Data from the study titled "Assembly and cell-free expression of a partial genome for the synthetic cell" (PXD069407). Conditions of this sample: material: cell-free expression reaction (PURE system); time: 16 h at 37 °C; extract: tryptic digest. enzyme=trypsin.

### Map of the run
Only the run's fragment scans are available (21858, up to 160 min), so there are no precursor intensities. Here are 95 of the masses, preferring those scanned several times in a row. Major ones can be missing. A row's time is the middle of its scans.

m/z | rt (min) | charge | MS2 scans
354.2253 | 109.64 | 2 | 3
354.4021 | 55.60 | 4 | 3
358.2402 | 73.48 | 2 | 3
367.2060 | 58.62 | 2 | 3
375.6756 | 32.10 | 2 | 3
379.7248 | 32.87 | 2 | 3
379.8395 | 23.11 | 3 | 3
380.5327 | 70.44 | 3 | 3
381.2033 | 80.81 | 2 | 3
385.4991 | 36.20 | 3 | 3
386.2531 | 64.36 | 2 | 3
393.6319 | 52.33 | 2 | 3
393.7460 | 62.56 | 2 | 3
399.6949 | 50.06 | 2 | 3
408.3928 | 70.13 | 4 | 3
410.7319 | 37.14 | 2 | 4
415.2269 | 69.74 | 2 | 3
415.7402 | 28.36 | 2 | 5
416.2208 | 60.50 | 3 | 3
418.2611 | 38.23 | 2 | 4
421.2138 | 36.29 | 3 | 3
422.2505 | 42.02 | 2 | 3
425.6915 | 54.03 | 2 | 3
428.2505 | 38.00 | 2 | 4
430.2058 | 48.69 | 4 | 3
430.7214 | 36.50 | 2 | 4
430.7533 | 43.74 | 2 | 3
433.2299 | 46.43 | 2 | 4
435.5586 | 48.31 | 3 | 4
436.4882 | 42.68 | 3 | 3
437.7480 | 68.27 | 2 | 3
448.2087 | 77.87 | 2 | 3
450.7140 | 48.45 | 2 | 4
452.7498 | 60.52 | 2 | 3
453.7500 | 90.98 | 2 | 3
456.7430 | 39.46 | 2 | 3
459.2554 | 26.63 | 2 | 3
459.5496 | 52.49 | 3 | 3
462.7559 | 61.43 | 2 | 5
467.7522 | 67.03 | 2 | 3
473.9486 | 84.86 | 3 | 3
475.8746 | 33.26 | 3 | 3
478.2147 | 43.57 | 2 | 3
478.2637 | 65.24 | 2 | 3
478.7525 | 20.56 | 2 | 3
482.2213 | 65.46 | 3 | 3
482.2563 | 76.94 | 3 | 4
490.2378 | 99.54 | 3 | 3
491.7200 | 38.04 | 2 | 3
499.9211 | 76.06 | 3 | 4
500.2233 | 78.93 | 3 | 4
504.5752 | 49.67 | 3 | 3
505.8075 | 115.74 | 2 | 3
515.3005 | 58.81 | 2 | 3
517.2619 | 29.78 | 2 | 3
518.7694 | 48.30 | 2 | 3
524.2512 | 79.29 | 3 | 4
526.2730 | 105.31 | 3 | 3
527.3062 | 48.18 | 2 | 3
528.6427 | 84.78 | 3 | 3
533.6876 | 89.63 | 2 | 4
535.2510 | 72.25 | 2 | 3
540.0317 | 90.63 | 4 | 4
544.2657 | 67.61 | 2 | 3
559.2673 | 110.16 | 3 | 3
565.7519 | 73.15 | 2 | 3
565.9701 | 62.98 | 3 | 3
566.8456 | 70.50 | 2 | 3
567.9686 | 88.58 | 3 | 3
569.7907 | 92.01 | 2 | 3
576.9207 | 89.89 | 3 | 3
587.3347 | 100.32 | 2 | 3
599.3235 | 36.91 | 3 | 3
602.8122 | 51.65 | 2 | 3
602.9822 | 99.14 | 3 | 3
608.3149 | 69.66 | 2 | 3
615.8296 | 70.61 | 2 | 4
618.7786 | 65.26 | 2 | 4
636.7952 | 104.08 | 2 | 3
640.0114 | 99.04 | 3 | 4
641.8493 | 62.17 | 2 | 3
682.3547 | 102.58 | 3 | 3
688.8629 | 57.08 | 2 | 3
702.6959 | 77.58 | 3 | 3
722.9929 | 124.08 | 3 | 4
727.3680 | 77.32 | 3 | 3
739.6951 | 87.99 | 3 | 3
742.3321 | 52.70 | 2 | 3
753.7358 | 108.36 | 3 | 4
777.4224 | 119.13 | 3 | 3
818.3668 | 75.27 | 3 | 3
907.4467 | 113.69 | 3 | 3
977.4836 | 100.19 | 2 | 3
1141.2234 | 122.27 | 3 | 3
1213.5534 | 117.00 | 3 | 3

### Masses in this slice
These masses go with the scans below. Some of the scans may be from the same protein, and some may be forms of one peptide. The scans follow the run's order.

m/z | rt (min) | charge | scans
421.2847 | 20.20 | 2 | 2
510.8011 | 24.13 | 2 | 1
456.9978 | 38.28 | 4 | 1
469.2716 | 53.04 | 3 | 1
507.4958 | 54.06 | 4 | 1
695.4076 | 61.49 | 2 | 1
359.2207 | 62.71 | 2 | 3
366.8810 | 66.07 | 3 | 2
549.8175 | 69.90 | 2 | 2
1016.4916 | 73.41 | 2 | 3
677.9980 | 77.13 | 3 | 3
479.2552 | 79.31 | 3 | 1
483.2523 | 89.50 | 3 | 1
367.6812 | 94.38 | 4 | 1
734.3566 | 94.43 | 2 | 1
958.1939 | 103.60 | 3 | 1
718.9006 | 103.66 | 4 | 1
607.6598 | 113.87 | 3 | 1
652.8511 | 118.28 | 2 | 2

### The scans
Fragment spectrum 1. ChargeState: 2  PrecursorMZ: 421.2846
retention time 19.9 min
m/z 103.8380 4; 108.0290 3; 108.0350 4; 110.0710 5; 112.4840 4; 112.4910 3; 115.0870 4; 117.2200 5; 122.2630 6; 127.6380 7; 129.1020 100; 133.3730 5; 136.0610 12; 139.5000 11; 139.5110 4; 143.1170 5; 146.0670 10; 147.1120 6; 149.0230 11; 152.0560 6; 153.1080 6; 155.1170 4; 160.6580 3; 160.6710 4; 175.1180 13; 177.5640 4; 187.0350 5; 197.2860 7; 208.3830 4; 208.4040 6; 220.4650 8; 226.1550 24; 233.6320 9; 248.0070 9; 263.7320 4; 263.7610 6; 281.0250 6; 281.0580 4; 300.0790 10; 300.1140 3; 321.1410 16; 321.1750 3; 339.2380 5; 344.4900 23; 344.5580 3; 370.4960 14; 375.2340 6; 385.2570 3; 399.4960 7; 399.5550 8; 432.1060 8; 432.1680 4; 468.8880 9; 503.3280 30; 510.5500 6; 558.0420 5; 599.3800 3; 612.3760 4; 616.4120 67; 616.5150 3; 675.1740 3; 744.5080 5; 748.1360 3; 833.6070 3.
Likeliest peptide: PKIKTVR
Conf.: 98%
Lower-ranked matches: none close
From: Large ribosomal subunit protein bL35 (rpmI, P0A7Q2, Escherichia coli)
Identified fragments: y1+ = 175.1180 | y3+ = 375.2340 | y4+ = 503.3280 | y5+ = 616.4120 | y6+ = 744.5080 | b2+ = 226.1550 | b3+ = 339.2380 | y5-NH3+ = 599.3800

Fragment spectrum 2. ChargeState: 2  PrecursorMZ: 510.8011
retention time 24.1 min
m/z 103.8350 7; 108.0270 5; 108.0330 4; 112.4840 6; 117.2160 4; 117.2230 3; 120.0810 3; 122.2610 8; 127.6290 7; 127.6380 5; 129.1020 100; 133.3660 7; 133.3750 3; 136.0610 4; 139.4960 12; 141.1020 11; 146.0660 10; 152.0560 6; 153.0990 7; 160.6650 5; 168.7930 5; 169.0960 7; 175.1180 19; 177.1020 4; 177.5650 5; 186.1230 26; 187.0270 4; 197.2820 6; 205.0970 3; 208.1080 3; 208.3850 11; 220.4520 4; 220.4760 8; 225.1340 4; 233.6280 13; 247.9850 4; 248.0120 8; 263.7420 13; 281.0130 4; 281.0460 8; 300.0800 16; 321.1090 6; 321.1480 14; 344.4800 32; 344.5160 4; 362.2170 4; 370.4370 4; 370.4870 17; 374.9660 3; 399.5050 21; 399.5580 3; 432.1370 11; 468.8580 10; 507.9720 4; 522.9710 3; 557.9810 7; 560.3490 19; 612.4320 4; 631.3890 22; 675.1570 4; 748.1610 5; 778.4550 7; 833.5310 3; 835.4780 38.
Likeliest peptide: GKGFAGTVKR
Conf.: 99%
Lower-ranked matches: none close
From: Large ribosomal subunit protein uL3 (rplC, P60440, Escherichia coli)
Identified fragments: y1+ = 175.1180 | y5+ = 560.3490 | y6+ = 631.3890 | y7+ = 778.4550 | y8+ = 835.4780 | b2+ = 186.1230 | b2-NH3+ = 169.0960 | b3-H2O+ = 225.1340 | imm F = 120.0810

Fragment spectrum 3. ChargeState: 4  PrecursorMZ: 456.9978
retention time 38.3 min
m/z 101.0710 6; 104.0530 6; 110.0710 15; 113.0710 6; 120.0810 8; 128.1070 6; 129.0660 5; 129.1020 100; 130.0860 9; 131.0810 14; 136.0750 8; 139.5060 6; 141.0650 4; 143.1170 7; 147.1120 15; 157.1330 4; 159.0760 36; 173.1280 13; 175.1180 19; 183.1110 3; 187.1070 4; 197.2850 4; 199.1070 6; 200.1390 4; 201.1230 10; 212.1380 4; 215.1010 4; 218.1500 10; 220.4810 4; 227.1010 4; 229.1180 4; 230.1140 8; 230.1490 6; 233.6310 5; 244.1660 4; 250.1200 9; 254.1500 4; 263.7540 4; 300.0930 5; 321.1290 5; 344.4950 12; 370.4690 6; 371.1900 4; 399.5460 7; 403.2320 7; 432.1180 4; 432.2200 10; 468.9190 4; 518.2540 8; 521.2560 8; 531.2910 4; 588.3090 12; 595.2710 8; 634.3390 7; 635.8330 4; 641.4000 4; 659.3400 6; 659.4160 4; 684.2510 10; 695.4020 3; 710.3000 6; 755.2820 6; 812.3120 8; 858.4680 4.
Likeliest peptide: VTKPEAGHFAKAGVEAGR
Conf.: 90%
Lower-ranked matches: none close
From: Large ribosomal subunit protein uL3 (rplC, P60440, Escherichia coli)
Identified fragments: y1+ = 175.1180 | y4+ = 432.2200 | y5+ = 531.2910 | y6+ = 588.3090 | y7+ = 659.3400 | y9+ = 858.4680 | y13++ = 635.8330 | b2+ = 201.1230 | b2-H2O+ = 183.1110 | a2+ = 173.1280 | imm H = 110.0710 | imm F = 120.0810

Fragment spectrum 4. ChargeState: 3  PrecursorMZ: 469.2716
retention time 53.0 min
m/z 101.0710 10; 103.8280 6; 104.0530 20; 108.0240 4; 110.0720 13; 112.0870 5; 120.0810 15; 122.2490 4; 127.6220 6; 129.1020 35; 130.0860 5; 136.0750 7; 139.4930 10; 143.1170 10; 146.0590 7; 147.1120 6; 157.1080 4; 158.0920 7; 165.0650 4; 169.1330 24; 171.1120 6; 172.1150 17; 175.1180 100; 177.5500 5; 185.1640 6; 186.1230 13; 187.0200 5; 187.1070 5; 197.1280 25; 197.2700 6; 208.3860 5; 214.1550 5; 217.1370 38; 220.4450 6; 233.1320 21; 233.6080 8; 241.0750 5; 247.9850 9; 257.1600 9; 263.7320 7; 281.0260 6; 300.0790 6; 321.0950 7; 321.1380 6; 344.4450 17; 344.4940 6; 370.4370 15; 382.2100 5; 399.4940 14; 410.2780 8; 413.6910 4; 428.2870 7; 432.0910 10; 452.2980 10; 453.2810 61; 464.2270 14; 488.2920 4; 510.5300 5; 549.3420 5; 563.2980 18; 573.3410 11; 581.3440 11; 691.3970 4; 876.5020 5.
Likeliest peptide: M[Oxidation]IGLVGKKVGMTR
Conf.: 99%
Lower-ranked matches: none close
From: Large ribosomal subunit protein uL3 (rplC, P60440, Escherichia coli)
Identified fragments: y1+ = 175.1180 | y4+ = 464.2270 | y5+ = 563.2980 | y6+ = 691.3970 | y8+ = 876.5020 | y9++ = 488.2920 | y11++ = 573.3410 | y1-H2O+ = 157.1080 | y1-NH3+ = 158.0920 | b2-CH4SO+ = 197.1280 | a2+ = 233.1320 | imm M = 104.0530 | imm R-NH3 = 112.0870

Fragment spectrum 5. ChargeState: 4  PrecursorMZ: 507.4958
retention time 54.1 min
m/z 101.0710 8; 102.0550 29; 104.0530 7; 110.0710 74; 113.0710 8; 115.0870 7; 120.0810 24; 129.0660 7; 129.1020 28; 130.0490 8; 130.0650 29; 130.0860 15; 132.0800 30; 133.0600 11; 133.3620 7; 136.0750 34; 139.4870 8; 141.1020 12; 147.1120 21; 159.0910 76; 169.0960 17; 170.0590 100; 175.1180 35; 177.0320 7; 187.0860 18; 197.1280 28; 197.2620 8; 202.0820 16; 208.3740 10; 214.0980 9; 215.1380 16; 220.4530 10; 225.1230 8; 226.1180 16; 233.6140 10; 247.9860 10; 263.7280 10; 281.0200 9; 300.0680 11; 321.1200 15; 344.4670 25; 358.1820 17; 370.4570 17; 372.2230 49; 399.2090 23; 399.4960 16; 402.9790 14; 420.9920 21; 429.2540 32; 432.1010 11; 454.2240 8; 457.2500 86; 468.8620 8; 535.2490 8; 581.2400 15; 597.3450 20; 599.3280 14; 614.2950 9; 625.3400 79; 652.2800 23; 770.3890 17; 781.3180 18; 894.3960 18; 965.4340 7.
Likeliest peptide: WNFRTQDATHGNSLSHR
Conf.: 90%
Lower-ranked matches: none close
From: Large ribosomal subunit protein uL3 (rplC, P60440, Escherichia coli)
Identified fragments: y1+ = 175.1180 | y3+ = 399.2090 | y5+ = 599.3280 | y7+ = 770.3890 | y8++ = 454.2240 | y16+++ = 614.2950 | imm Q = 101.0710 | imm H = 110.0710 | imm F = 120.0810 | imm W = 159.0910

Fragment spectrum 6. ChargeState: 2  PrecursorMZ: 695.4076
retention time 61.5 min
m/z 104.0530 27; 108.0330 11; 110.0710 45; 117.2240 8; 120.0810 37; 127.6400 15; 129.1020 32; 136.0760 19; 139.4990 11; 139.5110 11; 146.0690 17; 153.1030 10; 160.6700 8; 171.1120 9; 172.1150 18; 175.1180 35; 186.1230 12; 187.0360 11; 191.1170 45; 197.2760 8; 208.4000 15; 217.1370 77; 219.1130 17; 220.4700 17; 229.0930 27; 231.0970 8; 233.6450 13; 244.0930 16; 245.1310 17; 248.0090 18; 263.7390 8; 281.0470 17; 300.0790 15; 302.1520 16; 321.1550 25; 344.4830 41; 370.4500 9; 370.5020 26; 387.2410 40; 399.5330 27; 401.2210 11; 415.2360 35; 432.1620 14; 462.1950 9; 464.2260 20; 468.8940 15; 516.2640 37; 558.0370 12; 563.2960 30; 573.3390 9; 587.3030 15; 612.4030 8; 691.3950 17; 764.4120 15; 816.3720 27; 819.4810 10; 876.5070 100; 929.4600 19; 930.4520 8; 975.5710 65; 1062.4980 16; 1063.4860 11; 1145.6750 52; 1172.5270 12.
Against scan 4, this peptide measures about 15.99 Da lighter. Recurring here: that scan's y1+, y4+, y5+, y6+, y8+ and y11++.
Likeliest peptide: MIGLVGKKVGMTR
Conf.: 99%
Lower-ranked matches: none close
From: Large ribosomal subunit protein uL3 (rplC, P60440, Escherichia coli)
Identified fragments: y1+ = 175.1180 | y4+ = 464.2260 | y5+ = 563.2960 | y6+ = 691.3950 | y7+ = 819.4810 | y8+ = 876.5070 | y9+ = 975.5710 | y11+ = 1145.6750 | y11++ = 573.3390 | b2+ = 245.1310 | b3+ = 302.1520 | b4+ = 415.2360 | a2+ = 217.1370 | a4+ = 387.2410 | imm M = 104.0530

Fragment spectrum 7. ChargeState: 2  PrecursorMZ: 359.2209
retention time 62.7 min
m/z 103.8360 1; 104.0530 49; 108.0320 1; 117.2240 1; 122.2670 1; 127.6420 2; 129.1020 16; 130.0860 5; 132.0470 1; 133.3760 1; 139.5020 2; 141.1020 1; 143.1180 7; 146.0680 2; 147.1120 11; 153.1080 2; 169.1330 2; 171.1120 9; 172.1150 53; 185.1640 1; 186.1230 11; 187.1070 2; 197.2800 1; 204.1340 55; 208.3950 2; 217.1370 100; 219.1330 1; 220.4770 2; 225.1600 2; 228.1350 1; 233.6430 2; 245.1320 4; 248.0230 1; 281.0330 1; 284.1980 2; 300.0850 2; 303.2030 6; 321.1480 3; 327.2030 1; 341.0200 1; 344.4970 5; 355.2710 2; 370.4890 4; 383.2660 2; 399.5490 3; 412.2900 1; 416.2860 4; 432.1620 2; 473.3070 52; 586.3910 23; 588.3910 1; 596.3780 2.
Relative to scan 6, this peptide measures about 672.37 Da lighter. Shared peaks include that scan's b2+. Shifted by that mass: scan 6's y7+ to 147.1120 (y1+ here), y8+ to 204.1340 (y2+ here), y9+ to 303.2030 (y3+ here), y11+ to 473.3070 (y5+ here).
Likeliest peptide: MIGLVGK
Conf.: 99%
Lower-ranked matches: none close
From: Large ribosomal subunit protein uL3 (rplC, P60440, Escherichia coli)
Identified fragments: y1+ = 147.1120 | y2+ = 204.1340 | y3+ = 303.2030 | y4+ = 416.2860 | y5+ = 473.3070 | y6+ = 586.3910 | b2+ = 245.1320 | y1-H2O+ = 129.1020 | y1-NH3+ = 130.0860 | y2-H2O+ = 186.1230 | y2-NH3+ = 187.1070 | a2+ = 217.1370 | int(IG-CO) = 143.1180 | int(IG) = 171.1120 | int(IGL) = 284.1980 | int(GLVG) = 327.2030 | int(IGLV) = 383.2660 | imm M = 104.0530

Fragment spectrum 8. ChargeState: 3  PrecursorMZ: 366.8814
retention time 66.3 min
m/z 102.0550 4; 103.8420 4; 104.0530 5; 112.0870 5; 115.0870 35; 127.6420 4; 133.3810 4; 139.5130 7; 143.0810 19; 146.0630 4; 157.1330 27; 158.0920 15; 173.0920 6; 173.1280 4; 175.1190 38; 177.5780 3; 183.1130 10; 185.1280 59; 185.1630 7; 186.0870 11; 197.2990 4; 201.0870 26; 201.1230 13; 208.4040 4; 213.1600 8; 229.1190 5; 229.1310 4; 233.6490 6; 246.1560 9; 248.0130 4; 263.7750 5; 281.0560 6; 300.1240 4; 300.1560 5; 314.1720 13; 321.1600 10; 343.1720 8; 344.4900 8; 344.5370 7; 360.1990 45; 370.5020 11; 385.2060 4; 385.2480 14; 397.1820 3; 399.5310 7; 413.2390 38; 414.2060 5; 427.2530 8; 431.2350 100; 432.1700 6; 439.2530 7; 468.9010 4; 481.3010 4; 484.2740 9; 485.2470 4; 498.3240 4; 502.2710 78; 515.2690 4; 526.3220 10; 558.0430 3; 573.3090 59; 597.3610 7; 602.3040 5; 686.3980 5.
Likeliest peptide: LAEVLAAANAR
Conf.: 99%
Lower-ranked matches: none close
From: Large ribosomal subunit protein bL9 (rplI, P0A7R3, Escherichia coli)
Identified fragments: y1+ = 175.1190 | y2+ = 246.1560 | y3+ = 360.1990 | y4+ = 431.2350 | y5+ = 502.2710 | y6+ = 573.3090 | y7+ = 686.3980 | b2+ = 185.1280 | b3+ = 314.1720 | b4+ = 413.2390 | b5+ = 526.3220 | b6+ = 597.3610 | y1-NH3+ = 158.0920 | y2-NH3+ = 229.1310 | y3-NH3+ = 343.1720 | y4-NH3+ = 414.2060 | y5-NH3+ = 485.2470 | y10-H2O++ = 484.2740 | a2+ = 157.1330 | int(AA-CO) = 115.0870 | int(AA) = 143.0810 | int(AE-CO) = 173.0920 | int(VL-CO) = 185.1630 | int(AN) = 186.0870 | int(AE) = 201.0870 | int(EV-CO) = 201.1230 | int(VL) = 213.1600 | int(EV) = 229.1190 | int(AEV) = 300.1560 | imm E = 102.0550 | imm R-NH3 = 112.0870

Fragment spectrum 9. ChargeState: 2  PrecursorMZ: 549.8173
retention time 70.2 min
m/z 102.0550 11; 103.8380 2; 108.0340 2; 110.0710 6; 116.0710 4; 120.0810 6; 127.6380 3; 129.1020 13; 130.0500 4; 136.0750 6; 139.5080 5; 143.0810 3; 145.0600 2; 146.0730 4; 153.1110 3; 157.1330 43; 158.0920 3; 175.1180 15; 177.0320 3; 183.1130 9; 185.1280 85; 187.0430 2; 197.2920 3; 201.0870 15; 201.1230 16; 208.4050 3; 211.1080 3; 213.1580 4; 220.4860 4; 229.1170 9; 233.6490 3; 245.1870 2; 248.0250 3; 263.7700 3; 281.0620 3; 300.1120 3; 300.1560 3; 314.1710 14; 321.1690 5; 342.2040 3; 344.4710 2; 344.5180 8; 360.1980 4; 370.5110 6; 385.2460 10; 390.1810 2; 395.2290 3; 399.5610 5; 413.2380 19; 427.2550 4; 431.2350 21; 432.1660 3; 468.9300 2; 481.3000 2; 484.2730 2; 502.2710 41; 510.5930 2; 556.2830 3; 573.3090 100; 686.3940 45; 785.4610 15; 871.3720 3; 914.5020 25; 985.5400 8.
The same neutral mass as scan 8, at another charge, but 4 min later. Shared peaks include that scan's b3+, b4+, y1+, y3+, y4+, y5+, y6+ and y7+.
Likeliest peptide: LAEVLAAANAR
Conf.: 99%
Lower-ranked matches: none close
From: Large ribosomal subunit protein bL9 (rplI, P0A7R3, Escherichia coli)
Identified fragments: y1+ = 175.1180 | y3+ = 360.1980 | y4+ = 431.2350 | y5+ = 502.2710 | y6+ = 573.3090 | y7+ = 686.3940 | y8+ = 785.4610 | y9+ = 914.5020 | y10+ = 985.5400 | b2+ = 185.1280 | b3+ = 314.1710 | b4+ = 413.2380 | y1-NH3+ = 158.0920 | y6-NH3+ = 556.2830 | y10-H2O++ = 484.2730 | b4-H2O+ = 395.2290 | a2+ = 157.1330 | a4+ = 385.2460 | int(AA) = 143.0810 | int(AE) = 201.0870 | int(EV-CO) = 201.1230 | int(EV-H2O) = 211.1080 | int(VL) = 213.1580 | int(EV) = 229.1170 | int(AEV) = 300.1560 | int(EVL) = 342.2040 | imm E = 102.0550

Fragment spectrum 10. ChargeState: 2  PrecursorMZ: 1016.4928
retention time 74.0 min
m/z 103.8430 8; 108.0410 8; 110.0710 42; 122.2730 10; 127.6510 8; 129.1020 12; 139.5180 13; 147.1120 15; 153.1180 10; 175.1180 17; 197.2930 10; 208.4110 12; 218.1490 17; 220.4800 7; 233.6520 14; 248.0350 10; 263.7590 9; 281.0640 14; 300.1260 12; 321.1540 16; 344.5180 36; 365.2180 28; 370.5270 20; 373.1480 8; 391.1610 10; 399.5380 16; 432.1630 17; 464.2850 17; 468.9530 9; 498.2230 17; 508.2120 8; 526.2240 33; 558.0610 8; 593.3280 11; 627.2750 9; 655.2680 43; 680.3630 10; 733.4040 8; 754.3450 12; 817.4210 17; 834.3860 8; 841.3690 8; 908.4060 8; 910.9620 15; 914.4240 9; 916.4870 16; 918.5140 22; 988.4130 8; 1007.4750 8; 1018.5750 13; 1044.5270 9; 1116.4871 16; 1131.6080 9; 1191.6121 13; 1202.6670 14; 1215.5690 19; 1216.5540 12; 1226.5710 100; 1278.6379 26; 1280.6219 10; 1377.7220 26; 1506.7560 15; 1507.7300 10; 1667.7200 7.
Likeliest peptide: TTGEHEVSFQVHSEVFAK
Conf.: 99%
Lower-ranked matches: none close
From: Large ribosomal subunit protein bL9 (rplI, P0A7R3, Escherichia coli)
Identified fragments: y1+ = 147.1120 | y2+ = 218.1490 | y3+ = 365.2180 | y4+ = 464.2850 | y5+ = 593.3280 | y6+ = 680.3630 | y7+ = 817.4210 | y8+ = 916.4870 | y10+ = 1191.6121 | y11+ = 1278.6379 | y12+ = 1377.7220 | y13+ = 1506.7560 | b5+ = 526.2240 | b6+ = 655.2680 | b7+ = 754.3450 | b8+ = 841.3690 | b10+ = 1116.4871 | b11+ = 1215.5690 | b15++ = 834.3860 | y1-H2O+ = 129.1020 | b5-H2O+ = 508.2120 | a6+ = 627.2750 | prec-H2O++ = 1007.4750 | imm H = 110.0710

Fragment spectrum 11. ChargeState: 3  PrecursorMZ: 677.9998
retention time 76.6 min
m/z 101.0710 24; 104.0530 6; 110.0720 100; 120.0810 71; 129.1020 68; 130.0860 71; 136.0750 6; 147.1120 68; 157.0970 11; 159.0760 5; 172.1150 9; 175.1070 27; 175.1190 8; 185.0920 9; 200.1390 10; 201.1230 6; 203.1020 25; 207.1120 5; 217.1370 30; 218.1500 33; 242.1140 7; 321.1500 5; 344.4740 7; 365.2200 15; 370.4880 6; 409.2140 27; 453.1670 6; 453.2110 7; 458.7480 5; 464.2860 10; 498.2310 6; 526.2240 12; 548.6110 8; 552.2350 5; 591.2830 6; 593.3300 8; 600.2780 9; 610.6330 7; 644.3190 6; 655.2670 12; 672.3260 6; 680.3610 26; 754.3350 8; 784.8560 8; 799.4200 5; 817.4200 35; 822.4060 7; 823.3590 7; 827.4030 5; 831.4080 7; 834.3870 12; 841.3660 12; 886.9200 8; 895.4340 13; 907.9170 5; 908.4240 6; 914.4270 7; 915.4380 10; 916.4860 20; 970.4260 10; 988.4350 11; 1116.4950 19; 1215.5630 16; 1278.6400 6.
The same neutral mass as scan 10, at another charge, but 3 min later. Shared peaks include scan 10's y2+, y3+, y4+, y5+, y6+, y7+, y8+ and y11+.
Likeliest peptide: TTGEHEVSFQVHSEVFAK
Conf.: 99%
Lower-ranked matches: none close
From: Large ribosomal subunit protein bL9 (rplI, P0A7R3, Escherichia coli)
Identified fragments: y1+ = 147.1120 | y2+ = 218.1500 | y3+ = 365.2200 | y4+ = 464.2860 | y5+ = 593.3300 | y6+ = 680.3610 | y7+ = 817.4200 | y7++ = 409.2140 | y8+ = 916.4860 | y8++ = 458.7480 | y11+ = 1278.6400 | y14++ = 822.4060 | y16++ = 915.4380 | y16+++ = 610.6330 | b2+ = 203.1020 | b5+ = 526.2240 | b6+ = 655.2670 | b7+ = 754.3350 | b8+ = 841.3660 | b9+ = 988.4350 | b10+ = 1116.4950 | b11+ = 1215.5630 | b14++ = 784.8560 | b15++ = 834.3870 | b16++ = 907.9170 | y1-H2O+ = 129.1020 | y1-NH3+ = 130.0860 | y2-H2O+ = 200.1390 | y2-NH3+ = 201.1230 | b2-H2O+ = 185.0920 | b3-H2O+ = 242.1140 | b8-H2O+ = 823.3590 | b9-H2O+ = 970.4260 | a2+ = 175.1070 | a5+ = 498.2310 | prec-NH3+++ = 672.3260 | int(TG) = 159.0760 | int(HEVS) = 453.2110 | imm Q = 101.0710 | imm H = 110.0720 | imm F = 120.0810 | b16++ isotope = 908.4240

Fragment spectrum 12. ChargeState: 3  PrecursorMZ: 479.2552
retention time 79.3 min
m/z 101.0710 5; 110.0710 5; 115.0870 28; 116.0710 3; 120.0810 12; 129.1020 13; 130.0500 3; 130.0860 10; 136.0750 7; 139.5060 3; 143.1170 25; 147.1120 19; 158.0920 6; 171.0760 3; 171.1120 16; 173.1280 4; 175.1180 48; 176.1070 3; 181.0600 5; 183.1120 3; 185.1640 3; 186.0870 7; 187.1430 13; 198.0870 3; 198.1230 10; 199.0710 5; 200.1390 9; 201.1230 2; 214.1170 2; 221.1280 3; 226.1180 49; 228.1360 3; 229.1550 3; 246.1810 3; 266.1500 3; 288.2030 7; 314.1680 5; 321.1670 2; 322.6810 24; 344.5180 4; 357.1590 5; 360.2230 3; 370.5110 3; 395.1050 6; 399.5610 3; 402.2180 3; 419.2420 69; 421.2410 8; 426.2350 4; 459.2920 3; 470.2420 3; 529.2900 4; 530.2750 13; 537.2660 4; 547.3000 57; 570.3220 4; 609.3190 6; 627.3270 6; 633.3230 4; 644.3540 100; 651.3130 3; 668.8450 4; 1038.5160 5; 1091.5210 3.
Likeliest peptide: VANLGSLGDQVNVK, carrying a sodium ion in place of a proton (+21.982 Da) at an undetermined site
Conf.: 40%
Lower-ranked matches: none close
From: Large ribosomal subunit protein bL9 (rplI, P0A7R3, Escherichia coli), if the peptide is right
Identified fragments: y1+ = 147.1120 | y2+ = 246.1810 | y3+ = 360.2230 | y4+ = 459.2920 | y10+ = 1038.5160 | y12++ = 633.3230 | y13++ = 668.8450 | b2+ = 171.1120 | y1-H2O+ = 129.1020 | y1-NH3+ = 130.0860 | y2-NH3+ = 229.1550 | y5-NH3+ = 570.3220 | a2+ = 143.1170 | imm Q = 101.0710

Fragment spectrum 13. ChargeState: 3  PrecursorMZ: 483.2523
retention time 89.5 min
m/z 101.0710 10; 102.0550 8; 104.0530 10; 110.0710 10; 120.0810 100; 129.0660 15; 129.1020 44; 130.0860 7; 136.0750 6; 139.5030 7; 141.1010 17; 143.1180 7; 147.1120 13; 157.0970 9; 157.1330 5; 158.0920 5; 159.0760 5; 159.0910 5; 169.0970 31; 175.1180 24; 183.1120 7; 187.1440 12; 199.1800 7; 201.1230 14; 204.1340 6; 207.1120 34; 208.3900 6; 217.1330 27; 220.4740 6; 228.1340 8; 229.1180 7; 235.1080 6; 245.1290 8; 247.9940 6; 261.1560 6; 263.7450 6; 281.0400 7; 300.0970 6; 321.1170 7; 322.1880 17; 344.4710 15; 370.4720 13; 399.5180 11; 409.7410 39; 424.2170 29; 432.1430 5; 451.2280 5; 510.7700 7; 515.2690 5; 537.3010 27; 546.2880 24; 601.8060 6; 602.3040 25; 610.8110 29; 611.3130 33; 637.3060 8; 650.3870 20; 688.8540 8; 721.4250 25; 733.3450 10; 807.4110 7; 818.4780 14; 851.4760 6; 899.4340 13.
Likeliest peptide: AGVEAGRGLWEFR
Conf.: 99%
Lower-ranked matches: none close
From: Large ribosomal subunit protein uL3 (rplC, P60440, Escherichia coli)
Identified fragments: y1+ = 175.1180 | y2+ = 322.1880 | y3+ = 451.2280 | y4+ = 637.3060 | y6+ = 807.4110 | y8++ = 510.7700 | y9++ = 546.2880 | y10++ = 610.8110 | y12++ = 688.8540 | b2+ = 129.0660 | b3+ = 228.1340 | y1-NH3+ = 158.0920 | y10-H2O++ = 601.8060 | a2+ = 101.0710 | imm E = 102.0550 | imm F = 120.0810 | imm W = 159.0910 | y10++ isotope = 611.3130
Likely interfering peptide: FPAIIYGGK, charge 2, m/z 483.28; its peaks: y1+ = 147.1120 | y2+ = 204.1340 | b2+ = 245.1290 | y3+ = 261.1560 | y4+ = 424.2170 | y5+ = 537.3010 | y6+ = 650.3870 | y7+ = 721.4250 | y8+ = 818.4780

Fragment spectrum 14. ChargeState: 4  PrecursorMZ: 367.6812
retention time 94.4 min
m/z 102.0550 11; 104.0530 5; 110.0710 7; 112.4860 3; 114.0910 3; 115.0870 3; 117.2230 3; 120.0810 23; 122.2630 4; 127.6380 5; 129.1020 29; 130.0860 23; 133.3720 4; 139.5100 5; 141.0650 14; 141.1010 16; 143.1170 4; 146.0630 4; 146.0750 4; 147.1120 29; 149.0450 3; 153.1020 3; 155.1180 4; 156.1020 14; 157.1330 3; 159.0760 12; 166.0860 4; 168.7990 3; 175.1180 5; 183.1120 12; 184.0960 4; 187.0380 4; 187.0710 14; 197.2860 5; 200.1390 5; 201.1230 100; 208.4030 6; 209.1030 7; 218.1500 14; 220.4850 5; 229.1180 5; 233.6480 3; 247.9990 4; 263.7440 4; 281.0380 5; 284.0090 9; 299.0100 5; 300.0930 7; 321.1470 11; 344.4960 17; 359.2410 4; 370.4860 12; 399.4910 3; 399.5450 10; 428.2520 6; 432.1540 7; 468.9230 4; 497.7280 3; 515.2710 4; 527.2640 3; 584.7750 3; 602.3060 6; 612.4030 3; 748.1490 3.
Likeliest peptide: DIADAVTAAGVEVAK with a calcium ion in place of two protons (+37.947 Da); the site is not settled
Conf.: 40%
Lower-ranked matches: none close
From: Large ribosomal subunit protein bL9 (rplI, P0A7R3, Escherichia coli), if the peptide is right
Identified fragments: y1+ = 147.1120 | y2+ = 218.1500 | y11++ = 527.2640 | y12++ = 584.7750 | b2+ = 229.1180 | y1-H2O+ = 129.1020 | y1-NH3+ = 130.0860 | y2-H2O+ = 200.1390 | a2+ = 201.1230

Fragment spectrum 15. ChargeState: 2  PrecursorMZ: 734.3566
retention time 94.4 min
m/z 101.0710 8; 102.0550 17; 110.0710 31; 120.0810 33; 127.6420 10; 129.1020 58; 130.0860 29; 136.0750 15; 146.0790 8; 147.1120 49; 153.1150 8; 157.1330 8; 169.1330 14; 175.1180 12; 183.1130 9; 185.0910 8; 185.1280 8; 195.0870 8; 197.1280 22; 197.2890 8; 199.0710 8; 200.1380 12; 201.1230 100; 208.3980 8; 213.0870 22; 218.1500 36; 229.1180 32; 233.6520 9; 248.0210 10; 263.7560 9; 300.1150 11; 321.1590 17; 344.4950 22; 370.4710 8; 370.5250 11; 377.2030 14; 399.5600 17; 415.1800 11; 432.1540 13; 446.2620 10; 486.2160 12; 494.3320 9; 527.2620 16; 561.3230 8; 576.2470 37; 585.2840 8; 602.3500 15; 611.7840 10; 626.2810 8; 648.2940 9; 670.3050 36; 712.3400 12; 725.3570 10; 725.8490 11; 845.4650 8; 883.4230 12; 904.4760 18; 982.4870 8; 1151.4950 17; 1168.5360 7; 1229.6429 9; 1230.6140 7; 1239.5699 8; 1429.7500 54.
Likeliest peptide: no confident match

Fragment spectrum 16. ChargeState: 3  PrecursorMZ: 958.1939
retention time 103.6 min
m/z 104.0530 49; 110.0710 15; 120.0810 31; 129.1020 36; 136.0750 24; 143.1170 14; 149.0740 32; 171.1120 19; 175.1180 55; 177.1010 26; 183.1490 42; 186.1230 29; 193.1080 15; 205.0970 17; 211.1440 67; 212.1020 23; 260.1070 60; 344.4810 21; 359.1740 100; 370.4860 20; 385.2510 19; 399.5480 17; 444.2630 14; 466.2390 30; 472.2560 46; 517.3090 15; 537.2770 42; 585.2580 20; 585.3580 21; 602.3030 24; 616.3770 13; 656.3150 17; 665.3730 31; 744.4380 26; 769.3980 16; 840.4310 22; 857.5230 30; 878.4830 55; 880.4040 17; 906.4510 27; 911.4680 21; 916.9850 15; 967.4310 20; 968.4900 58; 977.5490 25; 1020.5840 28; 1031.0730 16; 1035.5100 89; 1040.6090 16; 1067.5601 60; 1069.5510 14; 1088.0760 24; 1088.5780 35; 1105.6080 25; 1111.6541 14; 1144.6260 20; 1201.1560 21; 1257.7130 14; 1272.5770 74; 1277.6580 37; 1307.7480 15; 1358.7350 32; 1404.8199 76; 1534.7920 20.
Likeliest peptide: MQVILLDKVANLGSLGDQVNVKAGYAR
Conf.: 99%
Lower-ranked matches: none close
From: Large ribosomal subunit protein bL9 (rplI, P0A7R3, Escherichia coli)
Identified fragments: y1+ = 175.1180 | y4+ = 466.2390 | y5+ = 537.2770 | y6+ = 665.3730 | y8+ = 878.4830 | y9+ = 977.5490 | y10+ = 1105.6080 | y12+ = 1277.6580 | y15+ = 1534.7920 | y18++ = 916.9850 | y21++ = 1088.0760 | y22++ = 1144.6260 | y23++ = 1201.1560 | y24++ = 1257.7130 | b2+ = 260.1070 | b3+ = 359.1740 | b4+ = 472.2560 | b9+ = 1040.6090 | b10+ = 1111.6541 | y10-NH3+ = 1088.5780 | y11-NH3++ = 602.3030 | a4+ = 444.2630 | imm M = 104.0530 | imm Y = 136.0750

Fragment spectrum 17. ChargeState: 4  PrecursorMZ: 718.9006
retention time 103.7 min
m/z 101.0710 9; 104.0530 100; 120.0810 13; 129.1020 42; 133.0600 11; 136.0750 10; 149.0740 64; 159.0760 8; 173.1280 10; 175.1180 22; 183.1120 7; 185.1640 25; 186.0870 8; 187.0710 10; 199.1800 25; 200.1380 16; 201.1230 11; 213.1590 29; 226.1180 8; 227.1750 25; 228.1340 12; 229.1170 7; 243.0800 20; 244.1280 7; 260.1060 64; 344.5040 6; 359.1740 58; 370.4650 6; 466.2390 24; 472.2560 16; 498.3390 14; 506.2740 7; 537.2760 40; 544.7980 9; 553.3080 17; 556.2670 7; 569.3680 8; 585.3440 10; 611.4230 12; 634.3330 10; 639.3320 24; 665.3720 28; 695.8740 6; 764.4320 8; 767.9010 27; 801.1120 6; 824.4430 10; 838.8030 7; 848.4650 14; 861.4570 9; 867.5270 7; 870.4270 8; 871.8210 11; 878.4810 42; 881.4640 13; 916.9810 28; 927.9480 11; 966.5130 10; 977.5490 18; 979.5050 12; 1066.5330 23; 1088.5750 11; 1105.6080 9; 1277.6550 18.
The same neutral mass as scan 16, at another charge and at about the same time. Shared peaks include scan 16's y4+, y5+, y6+, y8+, y9+, y10+, y12+ and y18++.
Likeliest peptide: MQVILLDKVANLGSLGDQVNVKAGYAR
Conf.: 99%
Lower-ranked matches: none close
From: Large ribosomal subunit protein bL9 (rplI, P0A7R3, Escherichia coli)
Identified fragments: y1+ = 175.1180 | y4+ = 466.2390 | y5+ = 537.2760 | y6+ = 665.3720 | y7+ = 764.4320 | y8+ = 878.4810 | y9+ = 977.5490 | y10+ = 1105.6080 | y10++ = 553.3080 | y12+ = 1277.6550 | y12++ = 639.3320 | y13++ = 695.8740 | y15++ = 767.9010 | y16++ = 824.4430 | y17++ = 881.4640 | y18++ = 916.9810 | y19++ = 966.5130 | y23+++ = 801.1120 | y24+++ = 838.8030 | y25+++ = 871.8210 | b2+ = 260.1060 | b3+ = 359.1740 | b4+ = 472.2560 | b5+ = 585.3440 | y8-NH3+ = 861.4570 | y10-NH3+ = 1088.5750 | y10-NH3++ = 544.7980 | b2-NH3+ = 243.0800 | int(SL-CO) = 173.1280 | int(SL-H2O) = 183.1120 | int(VI-CO) = 185.1640 | int(AN) = 186.0870 | int(IL-CO) = 199.1800 | int(KA) = 200.1380 | int(SL) = 201.1230 | int(VI) = 213.1590 | int(IL) = 227.1750 | int(QV) = 228.1340 | int(LD) = 229.1170 | int(DK) = 244.1280 | imm Q = 101.0710 | imm M = 104.0530 | imm Y = 136.0750
Likely interfering peptide: TGTLSMTIQAM[Oxidation]LR, charge 2, m/z 719.88; its peaks: b2+ = 159.0760 | y4+ = 506.2740 | y5+ = 634.3330 | y7+ = 848.4650 | y8+ = 979.5050 | y9+ = 1066.5330

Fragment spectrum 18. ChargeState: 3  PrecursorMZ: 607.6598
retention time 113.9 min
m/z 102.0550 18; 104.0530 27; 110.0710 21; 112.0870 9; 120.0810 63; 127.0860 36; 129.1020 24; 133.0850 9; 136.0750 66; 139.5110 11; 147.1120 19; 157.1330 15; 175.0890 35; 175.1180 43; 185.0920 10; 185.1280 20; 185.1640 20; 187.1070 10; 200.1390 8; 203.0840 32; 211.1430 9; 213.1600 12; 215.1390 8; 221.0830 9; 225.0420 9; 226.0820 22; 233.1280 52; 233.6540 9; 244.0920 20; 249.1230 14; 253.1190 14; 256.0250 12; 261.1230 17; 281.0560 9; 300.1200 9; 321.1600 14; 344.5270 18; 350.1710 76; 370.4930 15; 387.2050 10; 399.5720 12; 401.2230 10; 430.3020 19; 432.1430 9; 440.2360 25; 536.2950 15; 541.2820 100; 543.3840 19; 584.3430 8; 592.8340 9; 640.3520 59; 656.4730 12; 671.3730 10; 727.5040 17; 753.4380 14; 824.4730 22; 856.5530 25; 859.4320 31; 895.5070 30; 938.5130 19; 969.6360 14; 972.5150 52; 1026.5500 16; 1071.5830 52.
Likeliest peptide: AMVSKGDLGLVIACLPYA
Conf.: 90%
Lower-ranked matches: none close
From: Large ribosomal subunit protein bL35 (rpmI, P0A7Q2, Escherichia coli)
Identified fragments: y2+ = 253.1190 | y3+ = 350.1710 | b2+ = 203.0840 | b9+ = 859.4320 | b10+ = 972.5150 | b11+ = 1071.5830 | b11++ = 536.2950 | b12++ = 592.8340 | a2+ = 175.0890 | int(VIAC) = 387.2050 | int(IACL) = 401.2230 | imm M = 104.0530 | imm Y = 136.0750
Likely interfering peptide: ENLEALLVALK, charge 2, m/z 606.86; its peaks: y1+ = 147.1120 | b2+ = 244.0920 | y4+ = 430.3020 | y5+ = 543.3840 | y6+ = 656.4730 | y7+ = 727.5040 | y8+ = 856.5530 | y9+ = 969.6360

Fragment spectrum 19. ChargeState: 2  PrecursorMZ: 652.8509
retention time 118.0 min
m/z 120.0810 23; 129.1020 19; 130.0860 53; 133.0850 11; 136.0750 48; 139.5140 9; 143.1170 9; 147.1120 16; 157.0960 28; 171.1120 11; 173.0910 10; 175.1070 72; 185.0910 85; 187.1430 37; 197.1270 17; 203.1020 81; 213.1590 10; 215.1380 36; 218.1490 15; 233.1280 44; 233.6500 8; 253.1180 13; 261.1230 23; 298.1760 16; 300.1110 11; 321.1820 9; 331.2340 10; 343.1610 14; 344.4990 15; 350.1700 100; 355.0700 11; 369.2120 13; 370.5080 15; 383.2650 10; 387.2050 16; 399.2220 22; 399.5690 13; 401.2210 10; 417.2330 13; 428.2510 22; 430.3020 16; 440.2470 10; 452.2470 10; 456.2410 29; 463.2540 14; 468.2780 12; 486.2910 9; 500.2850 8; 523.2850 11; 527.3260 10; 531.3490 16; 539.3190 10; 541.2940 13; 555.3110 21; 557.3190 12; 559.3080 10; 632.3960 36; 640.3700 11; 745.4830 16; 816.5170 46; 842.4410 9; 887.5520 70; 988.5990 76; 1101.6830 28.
Against scan 18, the neutral mass is about 516.27 Da lighter. Recurring here: scan 18's y2+ and y3+. Shifted by that mass: that scan's b9+ to 343.1610 (b4+ here), b10+ to 456.2410 (b5+ here), b11+ to 555.3110 (b6+ here).
Likeliest peptide: GDLGLVIACLPYA
Conf.: 99%
Lower-ranked matches: none close
From: Large ribosomal subunit protein bL35 (rpmI, P0A7Q2, Escherichia coli)
Identified fragments: y2+ = 253.1180 | y3+ = 350.1700 | y4+ = 463.2540 | b4+ = 343.1610 | b5+ = 456.2410 | b6+ = 555.3110 | b9+ = 842.4410 | a5+ = 428.2510 | imm Y = 136.0750
Likely interfering peptide: TTLTAAITTVLAK, charge 2, m/z 652.40; its peaks: y1+ = 147.1120 | b2+ = 203.1020 | y2+ = 218.1490 | y3+ = 331.2340 | b4+ = 417.2330 | y4+ = 430.3020 | y5+ = 531.3490 | b6+ = 559.3080 | y6+ = 632.3960 | y7+ = 745.4830 | y8+ = 816.5170 | y9+ = 887.5520 | y10+ = 988.5990 | y11+ = 1101.6830

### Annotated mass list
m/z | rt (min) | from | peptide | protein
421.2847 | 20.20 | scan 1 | PKIKTVR | rpmI
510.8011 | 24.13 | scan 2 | GKGFAGTVKR | rplC
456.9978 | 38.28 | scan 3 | VTKPEAGHFAKAGVEAGR | rplC
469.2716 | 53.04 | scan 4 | M[Oxidation]IGLVGKKVGMTR | rplC
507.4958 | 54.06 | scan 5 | WNFRTQDATHGNSLSHR | rplC
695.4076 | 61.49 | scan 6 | MIGLVGKKVGMTR | rplC
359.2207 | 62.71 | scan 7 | MIGLVGK | rplC
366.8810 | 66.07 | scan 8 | LAEVLAAANAR | rplI
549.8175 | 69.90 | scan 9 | LAEVLAAANAR | rplI
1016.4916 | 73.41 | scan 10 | TTGEHEVSFQVHSEVFAK | rplI
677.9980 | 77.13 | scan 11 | TTGEHEVSFQVHSEVFAK | rplI
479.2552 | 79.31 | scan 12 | VANLGSLGDQVNVK + a sodium ion in place of a proton (+21.982 Da) (site open) (only a guess) | rplI, if the peptide is right
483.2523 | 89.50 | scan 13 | AGVEAGRGLWEFR | rplC
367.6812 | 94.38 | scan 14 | DIADAVTAAGVEVAK + a calcium ion in place of two protons (+37.947 Da) (site open) (only a guess) | rplI, if the peptide is right
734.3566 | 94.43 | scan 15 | unknown | -
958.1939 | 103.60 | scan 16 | MQVILLDKVANLGSLGDQVNVKAGYAR | rplI
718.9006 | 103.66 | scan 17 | MQVILLDKVANLGSLGDQVNVKAGYAR | rplI
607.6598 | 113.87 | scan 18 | AMVSKGDLGLVIACLPYA | rpmI
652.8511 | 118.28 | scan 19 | GDLGLVIACLPYA | rpmI

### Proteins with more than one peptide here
- Scans 1, 18 and 19: 3 peptides of Large ribosomal subunit protein bL35 (rpmI, P0A7Q2, Escherichia coli). These scans cover residues 2-8 and 48-65 of its 65 residues.
- Scans 2, 3, 4, 5, 6, 7 and 13: 6 peptides of Large ribosomal subunit protein uL3 (rplC, P60440, Escherichia coli). These scans cover residues 1-13, 60-83 and 115-141 of its 209 residues.
- Scans 8, 9, 10, 11, 16 and 17: 3 peptides of Large ribosomal subunit protein bL9 (rplI, P0A7R3, Escherichia coli). These scans cover residues 1-27, 58-68 and 124-141 of its 149 residues. Scans 12 and 14 may belong here too.